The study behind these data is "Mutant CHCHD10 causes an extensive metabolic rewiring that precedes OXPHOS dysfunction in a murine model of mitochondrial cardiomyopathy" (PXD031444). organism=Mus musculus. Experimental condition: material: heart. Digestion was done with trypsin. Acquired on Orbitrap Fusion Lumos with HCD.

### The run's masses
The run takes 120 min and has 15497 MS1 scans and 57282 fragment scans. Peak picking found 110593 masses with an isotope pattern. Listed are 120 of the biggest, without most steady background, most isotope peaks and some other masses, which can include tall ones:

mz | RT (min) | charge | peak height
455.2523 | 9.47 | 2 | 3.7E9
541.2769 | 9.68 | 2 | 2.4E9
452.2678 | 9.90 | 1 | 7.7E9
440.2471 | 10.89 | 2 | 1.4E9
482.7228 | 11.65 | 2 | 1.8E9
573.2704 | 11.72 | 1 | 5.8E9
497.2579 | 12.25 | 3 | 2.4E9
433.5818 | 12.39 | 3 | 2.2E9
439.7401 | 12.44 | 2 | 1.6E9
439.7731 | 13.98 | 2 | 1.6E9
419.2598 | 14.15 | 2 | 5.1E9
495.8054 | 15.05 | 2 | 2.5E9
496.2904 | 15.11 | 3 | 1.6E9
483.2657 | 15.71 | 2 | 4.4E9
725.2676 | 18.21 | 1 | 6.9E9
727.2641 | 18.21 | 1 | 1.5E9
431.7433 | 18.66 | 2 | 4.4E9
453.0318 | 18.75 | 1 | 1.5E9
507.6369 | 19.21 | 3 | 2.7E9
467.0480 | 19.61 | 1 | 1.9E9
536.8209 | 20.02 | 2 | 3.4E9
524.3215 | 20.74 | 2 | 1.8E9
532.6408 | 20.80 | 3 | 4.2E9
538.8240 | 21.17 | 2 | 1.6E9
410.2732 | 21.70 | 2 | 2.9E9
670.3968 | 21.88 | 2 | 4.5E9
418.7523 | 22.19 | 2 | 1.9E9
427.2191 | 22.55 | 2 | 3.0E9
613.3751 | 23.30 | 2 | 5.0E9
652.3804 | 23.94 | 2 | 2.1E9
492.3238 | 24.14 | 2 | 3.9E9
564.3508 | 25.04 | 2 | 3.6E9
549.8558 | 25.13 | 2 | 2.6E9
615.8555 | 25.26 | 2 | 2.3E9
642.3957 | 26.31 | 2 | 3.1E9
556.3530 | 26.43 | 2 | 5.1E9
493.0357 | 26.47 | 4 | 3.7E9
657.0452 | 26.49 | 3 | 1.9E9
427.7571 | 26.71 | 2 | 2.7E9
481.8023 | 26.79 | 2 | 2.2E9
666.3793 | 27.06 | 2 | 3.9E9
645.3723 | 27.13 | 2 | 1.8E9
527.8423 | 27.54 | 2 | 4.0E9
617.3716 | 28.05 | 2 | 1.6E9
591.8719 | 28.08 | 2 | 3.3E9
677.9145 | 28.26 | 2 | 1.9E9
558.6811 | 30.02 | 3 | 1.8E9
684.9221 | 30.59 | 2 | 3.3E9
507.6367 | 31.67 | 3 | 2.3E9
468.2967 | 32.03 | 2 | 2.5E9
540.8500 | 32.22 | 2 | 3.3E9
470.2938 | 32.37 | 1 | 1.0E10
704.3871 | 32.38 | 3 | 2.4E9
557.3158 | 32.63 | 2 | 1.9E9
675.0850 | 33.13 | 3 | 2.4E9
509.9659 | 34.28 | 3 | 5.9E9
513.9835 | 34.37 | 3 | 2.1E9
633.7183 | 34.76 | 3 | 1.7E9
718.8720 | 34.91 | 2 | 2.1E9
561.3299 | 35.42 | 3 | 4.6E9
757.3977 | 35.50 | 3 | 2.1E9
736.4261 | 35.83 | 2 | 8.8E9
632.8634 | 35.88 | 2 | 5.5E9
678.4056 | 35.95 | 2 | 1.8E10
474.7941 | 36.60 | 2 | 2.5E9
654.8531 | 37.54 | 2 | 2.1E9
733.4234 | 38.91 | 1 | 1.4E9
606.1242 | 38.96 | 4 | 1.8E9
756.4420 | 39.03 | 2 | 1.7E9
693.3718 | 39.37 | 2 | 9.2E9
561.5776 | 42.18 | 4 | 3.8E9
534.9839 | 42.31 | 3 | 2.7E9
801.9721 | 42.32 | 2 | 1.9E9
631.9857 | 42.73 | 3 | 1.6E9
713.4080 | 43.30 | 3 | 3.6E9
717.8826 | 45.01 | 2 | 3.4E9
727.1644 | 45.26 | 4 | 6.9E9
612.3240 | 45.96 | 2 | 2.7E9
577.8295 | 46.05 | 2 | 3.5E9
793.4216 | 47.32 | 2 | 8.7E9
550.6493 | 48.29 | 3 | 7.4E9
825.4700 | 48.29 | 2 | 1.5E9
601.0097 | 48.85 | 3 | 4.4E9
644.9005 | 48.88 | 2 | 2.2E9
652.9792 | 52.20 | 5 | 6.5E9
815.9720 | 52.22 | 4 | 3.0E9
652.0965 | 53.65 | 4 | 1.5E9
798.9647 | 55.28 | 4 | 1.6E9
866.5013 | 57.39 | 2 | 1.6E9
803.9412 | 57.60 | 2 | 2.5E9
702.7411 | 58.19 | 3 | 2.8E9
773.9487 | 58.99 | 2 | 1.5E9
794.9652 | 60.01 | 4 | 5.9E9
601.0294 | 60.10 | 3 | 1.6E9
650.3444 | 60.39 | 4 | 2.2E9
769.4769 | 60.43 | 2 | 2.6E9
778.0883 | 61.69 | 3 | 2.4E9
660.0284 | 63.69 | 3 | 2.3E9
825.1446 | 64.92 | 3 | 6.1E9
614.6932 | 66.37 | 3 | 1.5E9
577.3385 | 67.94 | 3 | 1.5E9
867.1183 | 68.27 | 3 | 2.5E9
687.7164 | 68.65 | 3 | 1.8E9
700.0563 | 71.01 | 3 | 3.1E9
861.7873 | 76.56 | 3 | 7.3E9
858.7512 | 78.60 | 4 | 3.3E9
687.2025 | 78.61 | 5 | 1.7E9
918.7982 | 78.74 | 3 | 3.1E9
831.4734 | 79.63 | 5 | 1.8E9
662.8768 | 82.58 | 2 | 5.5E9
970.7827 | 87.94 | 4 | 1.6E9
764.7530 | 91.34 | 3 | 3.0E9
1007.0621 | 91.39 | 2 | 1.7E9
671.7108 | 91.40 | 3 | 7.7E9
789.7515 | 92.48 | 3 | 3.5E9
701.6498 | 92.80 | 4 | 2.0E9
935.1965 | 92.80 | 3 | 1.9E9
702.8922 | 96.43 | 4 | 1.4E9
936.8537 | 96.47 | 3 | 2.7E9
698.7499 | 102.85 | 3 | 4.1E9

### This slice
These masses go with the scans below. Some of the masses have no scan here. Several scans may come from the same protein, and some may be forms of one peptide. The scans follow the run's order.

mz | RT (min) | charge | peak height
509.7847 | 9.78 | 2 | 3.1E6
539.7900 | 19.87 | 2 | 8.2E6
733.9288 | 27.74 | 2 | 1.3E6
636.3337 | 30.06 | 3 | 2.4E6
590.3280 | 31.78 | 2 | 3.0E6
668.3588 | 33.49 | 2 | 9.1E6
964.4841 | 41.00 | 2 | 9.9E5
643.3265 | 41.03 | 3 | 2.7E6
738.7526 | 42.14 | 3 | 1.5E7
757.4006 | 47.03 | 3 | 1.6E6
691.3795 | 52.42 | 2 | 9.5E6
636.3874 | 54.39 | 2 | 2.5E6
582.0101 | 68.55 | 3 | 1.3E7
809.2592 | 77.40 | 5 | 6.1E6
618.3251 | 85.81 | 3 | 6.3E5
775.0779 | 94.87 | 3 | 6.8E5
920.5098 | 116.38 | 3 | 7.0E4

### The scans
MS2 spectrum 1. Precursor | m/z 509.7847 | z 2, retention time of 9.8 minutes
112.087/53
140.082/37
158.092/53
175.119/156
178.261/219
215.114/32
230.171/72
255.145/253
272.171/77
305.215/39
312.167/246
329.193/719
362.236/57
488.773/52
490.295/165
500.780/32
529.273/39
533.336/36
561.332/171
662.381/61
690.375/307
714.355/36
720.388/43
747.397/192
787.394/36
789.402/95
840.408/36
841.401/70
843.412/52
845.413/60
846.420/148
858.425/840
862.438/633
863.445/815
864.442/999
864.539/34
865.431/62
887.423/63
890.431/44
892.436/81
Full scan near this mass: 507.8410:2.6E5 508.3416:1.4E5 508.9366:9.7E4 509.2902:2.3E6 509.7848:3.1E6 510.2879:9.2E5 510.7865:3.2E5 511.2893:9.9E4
Sequences that fit:
- [TMTpro]-GQAEGPR | 99%
Protein: Threonine--tRNA ligase 2, cytoplasmic (Tars3, Q8BLY2)
Fragment annotation:
112.087/53 = imm(R-NH3)
140.082/37 = ?
158.092/53 = y1-NH3
175.119/156 = y1
178.261/219 = ?
215.114/32 = ?
230.171/72 = ?
255.145/253 = y2-NH3
272.171/77 = y2
305.215/39 = cleaved tag
312.167/246 = y3-NH3
329.193/719 = y3
362.236/57 = b1
488.773/52 = ?
490.295/165 = b2
500.780/32 = parent-H2O^2+
529.273/39 = y5
533.336/36 = a3
561.332/171 = b3
662.381/61 = a4
690.375/307 = b4
714.355/36 = ?
720.388/43 = ?
747.397/192 = b5
787.394/36 = ?
789.402/95 = ?
840.408/36 = ?
841.401/70 = ?
843.412/52 = ?
845.413/60 = ?
846.420/148 = ?
858.425/840 = ?
862.438/633 = ?
863.445/815 = ?
864.442/999 = ?
864.539/34 = ?
865.431/62 = ?
887.423/63 = ?
890.431/44 = ?
892.436/81 = ?

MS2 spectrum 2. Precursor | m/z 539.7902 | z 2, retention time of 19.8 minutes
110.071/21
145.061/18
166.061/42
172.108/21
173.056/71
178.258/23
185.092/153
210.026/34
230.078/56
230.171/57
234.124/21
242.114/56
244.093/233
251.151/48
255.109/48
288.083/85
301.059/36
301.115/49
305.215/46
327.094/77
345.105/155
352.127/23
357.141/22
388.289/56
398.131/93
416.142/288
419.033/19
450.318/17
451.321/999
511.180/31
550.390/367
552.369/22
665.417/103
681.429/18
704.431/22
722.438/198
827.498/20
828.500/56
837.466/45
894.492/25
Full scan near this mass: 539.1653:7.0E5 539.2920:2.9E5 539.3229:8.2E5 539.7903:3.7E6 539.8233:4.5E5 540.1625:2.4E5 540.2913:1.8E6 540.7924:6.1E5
Sequences that fit:
- [Acetyl]-AAGDGDVK[TMTpro] | 99%
Protein: Membrane-associated progesterone receptor component 2 (Pgrmc2, Q80UU9)
Fragment annotation:
110.071/21 = ?
145.061/18 = internal GD-CO
166.061/42 = ?
172.108/21 = ?
173.056/71 = internal GD
178.258/23 = ?
185.092/153 = b2
210.026/34 = ?
230.078/56 = internal GDG
230.171/57 = ?
234.124/21 = ?
242.114/56 = b3
244.093/233 = internal AGD
251.151/48 = ?
255.109/48 = ?
288.083/85 = internal DGD
301.059/36 = ?
301.115/49 = internal AGDG
305.215/46 = cleaved tag
327.094/77 = ?
345.105/155 = internal GDGD
352.127/23 = ?
357.141/22 = b4
388.289/56 = ?
398.131/93 = ?
416.142/288 = ?
419.033/19 = ?
450.318/17 = ?
451.321/999 = y1
511.180/31 = b6-H2O
550.390/367 = y2
552.369/22 = ?
665.417/103 = y3
681.429/18 = ?
704.431/22 = y4-H2O
722.438/198 = y4
827.498/20 = ?
828.500/56 = ?
837.466/45 = y5
894.492/25 = y6

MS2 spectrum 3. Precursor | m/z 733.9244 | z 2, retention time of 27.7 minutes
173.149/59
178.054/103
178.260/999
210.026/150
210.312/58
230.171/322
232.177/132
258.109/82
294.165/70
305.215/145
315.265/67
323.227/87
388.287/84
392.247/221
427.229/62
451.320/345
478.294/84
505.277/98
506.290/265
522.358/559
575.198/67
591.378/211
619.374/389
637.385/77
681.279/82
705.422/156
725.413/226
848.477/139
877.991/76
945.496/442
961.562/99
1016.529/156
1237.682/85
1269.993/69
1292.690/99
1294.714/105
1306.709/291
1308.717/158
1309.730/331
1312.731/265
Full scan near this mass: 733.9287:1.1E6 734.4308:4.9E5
Sequences that fit:
- [TMTpro]-SNLNPDAK[TMTpro] | 90%
Protein: Polyadenylate-binding protein-interacting protein 2B (Paip2b, Q91W45)
Fragment annotation:
173.149/59 = ?
178.054/103 = ?
178.260/999 = ?
210.026/150 = ?
210.312/58 = ?
230.171/322 = ?
232.177/132 = ?
258.109/82 = ?
294.165/70 = ?
305.215/145 = cleaved tag
315.265/67 = ?
323.227/87 = ?
388.287/84 = ?
392.247/221 = b1
427.229/62 = ?
451.320/345 = y1
478.294/84 = a2
505.277/98 = ?
506.290/265 = b2
522.358/559 = y2
575.198/67 = ?
591.378/211 = a3
619.374/389 = b3
637.385/77 = y3
681.279/82 = ?
705.422/156 = ?
725.413/226 = parent-NH3^2+
848.477/139 = y5
877.991/76 = ?
945.496/442 = b6
961.562/99 = y6
1016.529/156 = b7
1237.682/85 = ?
1269.993/69 = ?
1292.690/99 = ?
1294.714/105 = ?
1306.709/291 = ?
1308.717/158 = ?
1309.730/331 = ?
1312.731/265 = ?

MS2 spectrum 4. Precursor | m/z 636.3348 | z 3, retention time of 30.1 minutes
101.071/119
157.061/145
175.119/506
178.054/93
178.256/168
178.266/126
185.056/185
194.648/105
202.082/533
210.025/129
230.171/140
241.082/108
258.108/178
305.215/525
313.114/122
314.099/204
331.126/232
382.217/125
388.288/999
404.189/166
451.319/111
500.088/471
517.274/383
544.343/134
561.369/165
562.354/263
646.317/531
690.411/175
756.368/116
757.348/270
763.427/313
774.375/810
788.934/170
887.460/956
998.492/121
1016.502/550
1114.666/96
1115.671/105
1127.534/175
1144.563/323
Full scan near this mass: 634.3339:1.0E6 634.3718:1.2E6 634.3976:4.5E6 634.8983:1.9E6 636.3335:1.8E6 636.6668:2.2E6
Sequences that fit:
- SNEK[TMTpro]QELQELNDR | 99%
Protein: Peripherin (Prph, P15331)
Fragment annotation:
101.071/119 = imm(Q)
157.061/145 = ?
175.119/506 = y1
178.054/93 = ?
178.256/168 = ?
178.266/126 = ?
185.056/185 = b2-NH3
194.648/105 = ?
202.082/533 = b2
210.025/129 = ?
230.171/140 = ?
241.082/108 = ?
258.108/178 = internal QE
305.215/525 = cleaved tag
313.114/122 = b3-H2O
314.099/204 = b3-NH3
331.126/232 = b3
382.217/125 = b4^2+
388.288/999 = ?
404.189/166 = y3
451.319/111 = ?
500.088/471 = ?
517.274/383 = y4
544.343/134 = internal EK[TMTpro]-H2O
561.369/165 = internal K[TMTpro]Q
562.354/263 = internal EK[TMTpro]
646.317/531 = y5
690.411/175 = internal EK[TMTpro]Q
756.368/116 = y6-H2O
757.348/270 = y6-NH3
763.427/313 = b4
774.375/810 = y6
788.934/170 = y10^2+
887.460/956 = y7
998.492/121 = y8-H2O
1016.502/550 = y8
1114.666/96 = ?
1115.671/105 = ?
1127.534/175 = y9-NH3
1144.563/323 = y9

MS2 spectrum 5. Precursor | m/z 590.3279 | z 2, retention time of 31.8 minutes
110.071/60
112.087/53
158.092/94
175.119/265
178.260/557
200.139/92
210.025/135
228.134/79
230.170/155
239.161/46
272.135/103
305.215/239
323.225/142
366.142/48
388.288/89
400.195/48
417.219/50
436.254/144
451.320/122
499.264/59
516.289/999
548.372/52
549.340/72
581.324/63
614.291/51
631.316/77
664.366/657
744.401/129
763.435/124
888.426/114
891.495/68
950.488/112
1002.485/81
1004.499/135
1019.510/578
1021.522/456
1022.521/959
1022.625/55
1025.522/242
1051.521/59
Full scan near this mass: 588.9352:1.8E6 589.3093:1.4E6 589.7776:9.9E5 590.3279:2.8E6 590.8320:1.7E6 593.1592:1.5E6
Sequences that fit:
- [TMTpro]-MIDVQNR | 99%
Protein: GDP-L-fucose synthase (Gfus, P23591)
Fragment annotation:
110.071/60 = ?
112.087/53 = imm(R-NH3)
158.092/94 = y1-NH3
175.119/265 = y1
178.260/557 = ?
200.139/92 = ?
210.025/135 = ?
228.134/79 = ?
230.170/155 = ?
239.161/46 = ?
272.135/103 = y2-NH3
305.215/239 = cleaved tag
323.225/142 = ?
366.142/48 = ?
388.288/89 = ?
400.195/48 = y3-NH3
417.219/50 = y3
436.254/144 = b1
451.320/122 = ?
499.264/59 = y4-NH3
516.289/999 = y4
548.372/52 = ?
549.340/72 = b2
581.324/63 = parent-H2O^2+
614.291/51 = y5-NH3
631.316/77 = y5
664.366/657 = b3
744.401/129 = y6
763.435/124 = b4
888.426/114 = ?
891.495/68 = b5
950.488/112 = ?
1002.485/81 = ?
1004.499/135 = ?
1019.510/578 = ?
1021.522/456 = ?
1022.521/959 = ?
1022.625/55 = ?
1025.522/242 = ?
1051.521/59 = ?

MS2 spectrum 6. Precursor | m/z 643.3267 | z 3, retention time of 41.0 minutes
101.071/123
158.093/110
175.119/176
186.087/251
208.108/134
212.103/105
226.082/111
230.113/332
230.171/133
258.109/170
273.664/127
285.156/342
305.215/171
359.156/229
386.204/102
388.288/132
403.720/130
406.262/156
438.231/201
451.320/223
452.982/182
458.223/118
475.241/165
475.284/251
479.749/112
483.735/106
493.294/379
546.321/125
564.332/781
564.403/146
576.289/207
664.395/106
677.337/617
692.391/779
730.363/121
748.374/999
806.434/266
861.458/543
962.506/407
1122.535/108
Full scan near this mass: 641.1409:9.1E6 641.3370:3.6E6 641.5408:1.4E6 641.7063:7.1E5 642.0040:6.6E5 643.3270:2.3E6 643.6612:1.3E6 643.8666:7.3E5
Sequences that fit:
- [TMTpro]-TSAQNC[Carbamidomethyl]TLATTWNR | 99%
Protein: Large ribosomal subunit protein mL37 (Mrpl37, Q921S7)
Fragment annotation:
101.071/123 = imm(Q)
158.093/110 = y1-NH3
175.119/176 = y1
186.087/251 = ?
208.108/134 = ?
212.103/105 = ?
226.082/111 = ?
230.113/332 = ?
230.171/133 = ?
258.109/170 = ?
273.664/127 = ?
285.156/342 = ?
305.215/171 = cleaved tag
359.156/229 = ?
386.204/102 = ?
388.288/132 = ?
403.720/130 = ?
406.262/156 = b1
438.231/201 = ?
451.320/223 = ?
452.982/182 = ?
458.223/118 = ?
475.241/165 = y3
475.284/251 = b2-H2O
479.749/112 = ?
483.735/106 = ?
493.294/379 = b2
546.321/125 = b3-H2O
564.332/781 = b3
564.403/146 = ?
576.289/207 = y4
664.395/106 = a4
677.337/617 = y5
692.391/779 = b4
730.363/121 = y6-H2O
748.374/999 = y6
806.434/266 = b5
861.458/543 = y7
962.506/407 = y8
1122.535/108 = y9

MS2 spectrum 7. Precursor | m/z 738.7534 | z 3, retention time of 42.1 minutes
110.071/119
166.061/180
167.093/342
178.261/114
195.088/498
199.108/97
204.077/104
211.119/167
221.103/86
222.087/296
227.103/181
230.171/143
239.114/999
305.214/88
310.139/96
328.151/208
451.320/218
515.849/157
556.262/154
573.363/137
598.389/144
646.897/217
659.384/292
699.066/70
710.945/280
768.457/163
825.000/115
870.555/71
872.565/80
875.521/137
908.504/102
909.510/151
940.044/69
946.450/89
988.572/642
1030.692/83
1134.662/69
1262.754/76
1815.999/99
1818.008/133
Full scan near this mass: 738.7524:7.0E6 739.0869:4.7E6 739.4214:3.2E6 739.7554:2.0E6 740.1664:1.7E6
Sequences that fit:
- [TMTpro]-C[Carbamidomethyl]GTSDPYVK[TMTpro]FK[TMTpro] | 70%
Protein: Multiple C2 and transmembrane domain-containing protein 2 (Mctp2, Q5RJH2), if the peptide is right
Fragment annotation:
110.071/119 = ?
166.061/180 = ?
167.093/342 = ?
178.261/114 = ?
195.088/498 = ?
199.108/97 = ?
204.077/104 = ?
211.119/167 = ?
221.103/86 = ?
222.087/296 = ?
227.103/181 = ?
230.171/143 = ?
239.114/999 = ?
305.214/88 = cleaved tag
310.139/96 = ?
328.151/208 = ?
451.320/218 = y1
515.849/157 = y3^2+
556.262/154 = ?
573.363/137 = ?
598.389/144 = y2
646.897/217 = ?
659.384/292 = ?
699.066/70 = ?
710.945/280 = ?
768.457/163 = ?
825.000/115 = ?
870.555/71 = ?
872.565/80 = ?
875.521/137 = ?
908.504/102 = ?
909.510/151 = ?
940.044/69 = ?
946.450/89 = ?
988.572/642 = ?
1030.692/83 = y3
1134.662/69 = ?
1262.754/76 = ?
1815.999/99 = ?
1818.008/133 = ?

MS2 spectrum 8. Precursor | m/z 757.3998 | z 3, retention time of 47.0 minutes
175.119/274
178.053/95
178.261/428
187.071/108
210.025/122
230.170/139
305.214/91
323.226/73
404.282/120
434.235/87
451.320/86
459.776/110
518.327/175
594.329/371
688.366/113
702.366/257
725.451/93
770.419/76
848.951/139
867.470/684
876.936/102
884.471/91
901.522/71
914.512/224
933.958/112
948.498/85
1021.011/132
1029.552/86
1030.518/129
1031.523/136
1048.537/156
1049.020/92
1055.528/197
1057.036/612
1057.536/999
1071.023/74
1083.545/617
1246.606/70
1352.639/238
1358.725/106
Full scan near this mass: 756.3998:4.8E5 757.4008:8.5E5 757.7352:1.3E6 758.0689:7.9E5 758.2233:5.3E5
Sequences that fit:
- [TMTpro]-VNPFRPGDSEPPVAAGAQ[Deamidated]R | 98%
Protein: Zyxin (Zyx, Q62523)
Fragment annotation:
175.119/274 = y1
178.053/95 = ?
178.261/428 = ?
187.071/108 = ?
210.025/122 = ?
230.170/139 = ?
305.214/91 = cleaved tag
323.226/73 = ?
404.282/120 = b1
434.235/87 = y9^2+
451.320/86 = ?
459.776/110 = b5^2+
518.327/175 = b2
594.329/371 = b8^2+
688.366/113 = ?
702.366/257 = b10^2+
725.451/93 = ?
770.419/76 = y8
848.951/139 = b13^2+
867.470/684 = y9
876.936/102 = y17^2+
884.471/91 = b14^2+
901.522/71 = b5-NH3
914.512/224 = ?
933.958/112 = y18^2+
948.498/85 = b16^2+
1021.011/132 = ?
1029.552/86 = ?
1030.518/129 = ?
1031.523/136 = ?
1048.537/156 = b18^2+
1049.020/92 = ?
1055.528/197 = ?
1057.036/612 = ?
1057.536/999 = ?
1071.023/74 = ?
1083.545/617 = y11
1246.606/70 = ?
1352.639/238 = y14
1358.725/106 = ?

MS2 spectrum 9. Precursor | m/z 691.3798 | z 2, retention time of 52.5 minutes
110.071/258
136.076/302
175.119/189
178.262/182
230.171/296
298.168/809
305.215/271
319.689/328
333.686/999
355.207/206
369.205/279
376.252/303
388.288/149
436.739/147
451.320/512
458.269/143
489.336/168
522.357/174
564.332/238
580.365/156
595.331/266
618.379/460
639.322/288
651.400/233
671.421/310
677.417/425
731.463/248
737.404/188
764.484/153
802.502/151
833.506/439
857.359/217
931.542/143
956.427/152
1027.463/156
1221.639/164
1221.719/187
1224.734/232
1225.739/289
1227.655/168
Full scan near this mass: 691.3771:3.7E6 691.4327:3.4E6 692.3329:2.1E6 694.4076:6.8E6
Sequences that fit: unassigned

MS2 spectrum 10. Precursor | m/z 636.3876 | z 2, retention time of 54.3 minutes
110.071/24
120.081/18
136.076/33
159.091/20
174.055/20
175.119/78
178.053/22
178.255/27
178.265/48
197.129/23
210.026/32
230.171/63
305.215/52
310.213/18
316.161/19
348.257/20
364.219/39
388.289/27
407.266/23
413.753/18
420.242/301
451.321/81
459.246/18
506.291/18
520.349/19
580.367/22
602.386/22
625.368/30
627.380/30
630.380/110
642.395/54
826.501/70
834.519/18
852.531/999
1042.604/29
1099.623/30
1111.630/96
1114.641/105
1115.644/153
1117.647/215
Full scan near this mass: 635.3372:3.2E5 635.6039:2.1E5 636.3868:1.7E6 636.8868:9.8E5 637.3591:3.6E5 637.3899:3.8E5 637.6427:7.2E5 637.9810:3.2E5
Sequences that fit:
- [TMTpro]-DPLPVIASR | 99%
Protein: Large ribosomal subunit protein mL37 (Mrpl37, Q921S7)
Fragment annotation:
110.071/24 = ?
120.081/18 = ?
136.076/33 = ?
159.091/20 = ?
174.055/20 = ?
175.119/78 = y1
178.053/22 = ?
178.255/27 = ?
178.265/48 = ?
197.129/23 = internal PV
210.026/32 = ?
230.171/63 = ?
305.215/52 = cleaved tag
310.213/18 = internal LPV
316.161/19 = y3-NH3
348.257/20 = ?
364.219/39 = ?
388.289/27 = ?
407.266/23 = internal PLPV
413.753/18 = ?
420.242/301 = b1
451.321/81 = ?
459.246/18 = ?
506.291/18 = ?
520.349/19 = internal PLPVI
580.367/22 = ?
602.386/22 = a3
625.368/30 = y6-NH3
627.380/30 = parent-H2O^2+
630.380/110 = b3
642.395/54 = y6
826.501/70 = b5
834.519/18 = y8-H2O
852.531/999 = y8
1042.604/29 = ?
1099.623/30 = ?
1111.630/96 = ?
1114.641/105 = ?
1115.644/153 = ?
1117.647/215 = ?

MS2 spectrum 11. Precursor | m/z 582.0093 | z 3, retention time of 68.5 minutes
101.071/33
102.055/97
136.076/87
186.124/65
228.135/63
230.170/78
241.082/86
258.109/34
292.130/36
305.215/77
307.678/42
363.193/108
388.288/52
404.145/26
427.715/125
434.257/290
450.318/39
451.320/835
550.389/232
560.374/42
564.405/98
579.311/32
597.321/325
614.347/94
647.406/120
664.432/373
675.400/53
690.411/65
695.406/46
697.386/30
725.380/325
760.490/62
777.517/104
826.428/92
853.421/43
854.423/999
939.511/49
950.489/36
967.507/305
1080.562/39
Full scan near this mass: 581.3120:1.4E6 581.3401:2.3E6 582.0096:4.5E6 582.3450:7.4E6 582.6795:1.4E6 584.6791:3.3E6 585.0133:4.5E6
Sequences that fit:
- [TMTpro]-EYQELLNVK[TMTpro] | 99%
Protein: Peripherin (Prph, P15331)
Fragment annotation:
101.071/33 = imm(Q)
102.055/97 = imm(E)
136.076/87 = imm(Y)
186.124/65 = ?
228.135/63 = internal LN
230.170/78 = ?
241.082/86 = ?
258.109/34 = internal QE
292.130/36 = internal YQ
305.215/77 = cleaved tag
307.678/42 = ?
363.193/108 = ?
388.288/52 = ?
404.145/26 = ?
427.715/125 = ?
434.257/290 = b1
450.318/39 = ?
451.320/835 = y1
550.389/232 = y2
560.374/42 = ?
564.405/98 = ?
579.311/32 = b2-H2O
597.321/325 = b2
614.347/94 = ?
647.406/120 = y3-NH3
664.432/373 = y3
675.400/53 = ?
690.411/65 = ?
695.406/46 = ?
697.386/30 = a3
725.380/325 = b3
760.490/62 = y4-NH3
777.517/104 = y4
826.428/92 = a4
853.421/43 = ?
854.423/999 = b4
939.511/49 = a5
950.489/36 = b5-NH3
967.507/305 = b5
1080.562/39 = ?

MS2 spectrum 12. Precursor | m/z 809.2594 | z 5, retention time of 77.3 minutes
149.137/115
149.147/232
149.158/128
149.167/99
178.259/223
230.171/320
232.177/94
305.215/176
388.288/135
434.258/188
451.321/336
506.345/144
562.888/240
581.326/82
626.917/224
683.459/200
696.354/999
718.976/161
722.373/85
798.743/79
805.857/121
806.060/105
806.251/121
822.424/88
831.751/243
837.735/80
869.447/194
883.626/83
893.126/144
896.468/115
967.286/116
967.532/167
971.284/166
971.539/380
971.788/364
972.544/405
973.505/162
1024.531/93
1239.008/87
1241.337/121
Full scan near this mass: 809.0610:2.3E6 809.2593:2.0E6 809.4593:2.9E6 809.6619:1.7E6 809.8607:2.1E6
Sequences that fit: none found

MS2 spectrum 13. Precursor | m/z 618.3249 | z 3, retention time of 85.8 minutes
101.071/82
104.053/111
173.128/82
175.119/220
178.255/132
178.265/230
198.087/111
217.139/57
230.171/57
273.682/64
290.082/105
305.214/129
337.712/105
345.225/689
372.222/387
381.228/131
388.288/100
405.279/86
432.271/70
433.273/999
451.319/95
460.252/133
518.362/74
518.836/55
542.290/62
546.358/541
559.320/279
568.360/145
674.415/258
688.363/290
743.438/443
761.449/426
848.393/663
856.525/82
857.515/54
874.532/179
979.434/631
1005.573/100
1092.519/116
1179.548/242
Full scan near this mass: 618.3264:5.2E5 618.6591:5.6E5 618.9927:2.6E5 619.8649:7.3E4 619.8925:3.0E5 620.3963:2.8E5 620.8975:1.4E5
Sequences that fit:
- [TMTpro]-QIQSLMC[Carbamidomethyl]EVDGLR | 99%
Protein: a variant or close relative of Peripherin (Prph, P15331)
Fragment annotation:
101.071/82 = imm(Q)
104.053/111 = imm(M)
173.128/82 = ?
175.119/220 = y1
178.255/132 = ?
178.265/230 = ?
198.087/111 = ?
217.139/57 = ?
230.171/57 = ?
273.682/64 = ?
290.082/105 = internal C[Carbamidomethyl]E
305.214/129 = cleaved tag
337.712/105 = ?
345.225/689 = y3
372.222/387 = ?
381.228/131 = ?
388.288/100 = ?
405.279/86 = a1
432.271/70 = ?
433.273/999 = b1
451.319/95 = ?
460.252/133 = y4
518.362/74 = a2
518.836/55 = ?
542.290/62 = y5-NH3
546.358/541 = b2
559.320/279 = y5
568.360/145 = ?
674.415/258 = b3
688.363/290 = y6
743.438/443 = b4-H2O
761.449/426 = b4
848.393/663 = y7
856.525/82 = b5-H2O
857.515/54 = ?
874.532/179 = b5
979.434/631 = y8
1005.573/100 = b6
1092.519/116 = y9
1179.548/242 = y10

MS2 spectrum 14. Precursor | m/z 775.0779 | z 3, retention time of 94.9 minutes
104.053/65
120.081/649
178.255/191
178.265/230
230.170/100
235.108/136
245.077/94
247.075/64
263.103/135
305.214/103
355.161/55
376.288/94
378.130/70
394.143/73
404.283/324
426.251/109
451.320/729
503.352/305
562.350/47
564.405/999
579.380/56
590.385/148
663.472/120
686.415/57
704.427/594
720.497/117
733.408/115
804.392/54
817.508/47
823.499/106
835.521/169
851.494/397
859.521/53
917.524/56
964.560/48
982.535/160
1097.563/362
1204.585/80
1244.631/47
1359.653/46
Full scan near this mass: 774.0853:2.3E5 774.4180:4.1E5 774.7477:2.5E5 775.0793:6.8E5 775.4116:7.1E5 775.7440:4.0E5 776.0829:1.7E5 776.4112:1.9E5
Sequences that fit:
- [TMTpro]-VVSNFMDFDEN[Deamidated]GVLK[TMTpro] | 99%
Protein: Cytosolic 5'-nucleotidase 3A (Nt5c3a, Q9D020)
Fragment annotation:
104.053/65 = imm(M)
120.081/649 = imm(F)
178.255/191 = ?
178.265/230 = ?
230.170/100 = ?
235.108/136 = internal DF-CO
245.077/94 = internal DE
247.075/64 = internal MD
263.103/135 = internal DF
305.214/103 = cleaved tag
355.161/55 = ?
376.288/94 = a1
378.130/70 = internal DFD
394.143/73 = internal FMD
404.283/324 = b1
426.251/109 = ?
451.320/729 = y1
503.352/305 = b2
562.350/47 = ?
564.405/999 = y2
579.380/56 = ?
590.385/148 = b3
663.472/120 = y3
686.415/57 = b4-H2O
704.427/594 = b4
720.497/117 = y4
733.408/115 = ?
804.392/54 = ?
817.508/47 = ?
823.499/106 = a5
835.521/169 = y5
851.494/397 = b5
859.521/53 = ?
917.524/56 = ?
964.560/48 = y6
982.535/160 = b6
1097.563/362 = b7
1204.585/80 = ?
1244.631/47 = b8
1359.653/46 = b9

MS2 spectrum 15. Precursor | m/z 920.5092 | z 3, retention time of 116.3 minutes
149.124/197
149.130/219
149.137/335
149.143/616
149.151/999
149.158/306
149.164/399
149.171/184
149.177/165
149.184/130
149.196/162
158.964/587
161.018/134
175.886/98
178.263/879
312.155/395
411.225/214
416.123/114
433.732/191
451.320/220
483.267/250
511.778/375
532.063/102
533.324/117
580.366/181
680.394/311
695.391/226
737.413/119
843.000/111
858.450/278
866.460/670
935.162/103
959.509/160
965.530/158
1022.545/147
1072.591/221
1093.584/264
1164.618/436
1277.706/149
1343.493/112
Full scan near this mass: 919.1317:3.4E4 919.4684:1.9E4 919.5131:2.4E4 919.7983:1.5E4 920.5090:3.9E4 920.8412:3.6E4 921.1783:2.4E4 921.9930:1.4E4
Sequences that fit:
- [TMTpro]-DLFGEVGAALPVDVLTYDEK[TMTpro] | 99%
Protein: Ribonuclease P protein subunit p14 (Rpp14, Q9CQH8)
Fragment annotation:
149.124/197 = ?
149.130/219 = ?
149.137/335 = ?
149.143/616 = ?
149.151/999 = ?
149.158/306 = ?
149.164/399 = ?
149.171/184 = ?
149.177/165 = ?
149.184/130 = ?
149.196/162 = ?
158.964/587 = ?
161.018/134 = ?
175.886/98 = ?
178.263/879 = ?
312.155/395 = internal PVD
411.225/214 = internal PVDV
416.123/114 = ?
433.732/191 = ?
451.320/220 = y1
483.267/250 = ?
511.778/375 = ?
532.063/102 = ?
533.324/117 = b2
580.366/181 = y2
680.394/311 = b3
695.391/226 = y3
737.413/119 = b4
843.000/111 = ?
858.450/278 = y4
866.460/670 = b5
935.162/103 = ?
959.509/160 = y5
965.530/158 = b6
1022.545/147 = b7
1072.591/221 = y6
1093.584/264 = b8
1164.618/436 = b9
1277.706/149 = b10
1343.493/112 = ?

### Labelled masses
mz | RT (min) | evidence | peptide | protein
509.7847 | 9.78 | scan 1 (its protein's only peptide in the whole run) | [TMTpro]-GQAEGPR | Tars3 (rests on one peptide)
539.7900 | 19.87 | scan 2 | [Acetyl]-AAGDGDVK[TMTpro] | Pgrmc2
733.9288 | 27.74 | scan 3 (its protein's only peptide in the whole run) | [TMTpro]-SNLNPDAK[TMTpro] | Paip2b (rests on one peptide)
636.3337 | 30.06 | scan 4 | SNEK[TMTpro]QELQELNDR | Prph
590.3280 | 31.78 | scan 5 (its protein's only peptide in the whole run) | [TMTpro]-MIDVQNR | Gfus (rests on one peptide)
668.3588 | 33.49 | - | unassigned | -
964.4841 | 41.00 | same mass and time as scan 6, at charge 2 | [TMTpro]-TSAQNC[Carbamidomethyl]TLATTWNR | Mrpl37
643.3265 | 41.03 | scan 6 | [TMTpro]-TSAQNC[Carbamidomethyl]TLATTWNR | Mrpl37
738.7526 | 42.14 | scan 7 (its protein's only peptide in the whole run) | [TMTpro]-C[Carbamidomethyl]GTSDPYVK[TMTpro]FK[TMTpro] (uncertain) | Mctp2, if the peptide is right (rests on one peptide)
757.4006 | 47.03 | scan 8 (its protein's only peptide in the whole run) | [TMTpro]-VNPFRPGDSEPPVAAGAQ[Deamidated]R | Zyx (rests on one peptide)
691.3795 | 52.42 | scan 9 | unassigned | -
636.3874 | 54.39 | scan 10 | [TMTpro]-DPLPVIASR | Mrpl37
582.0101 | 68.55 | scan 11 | [TMTpro]-EYQELLNVK[TMTpro] | Prph
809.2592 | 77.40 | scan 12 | unassigned | -
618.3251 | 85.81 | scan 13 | [TMTpro]-QIQSLMC[Carbamidomethyl]EVDGLR | a variant or close relative of Prph
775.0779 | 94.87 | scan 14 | [TMTpro]-VVSNFMDFDEN[Deamidated]GVLK[TMTpro] | Nt5c3a
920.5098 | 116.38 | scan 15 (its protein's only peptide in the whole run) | [TMTpro]-DLFGEVGAALPVDVLTYDEK[TMTpro] | Rpp14 (rests on one peptide)

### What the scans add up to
- Scans 4, 11 and 13: 3 peptides of Peripherin (Prph, P15331) or of its close relatives.
- Scans 6 and 10: 2 peptides of Large ribosomal subunit protein mL37 (Mrpl37, Q921S7). These scans cover residues 202-215 and 234-242 of its 423 residues.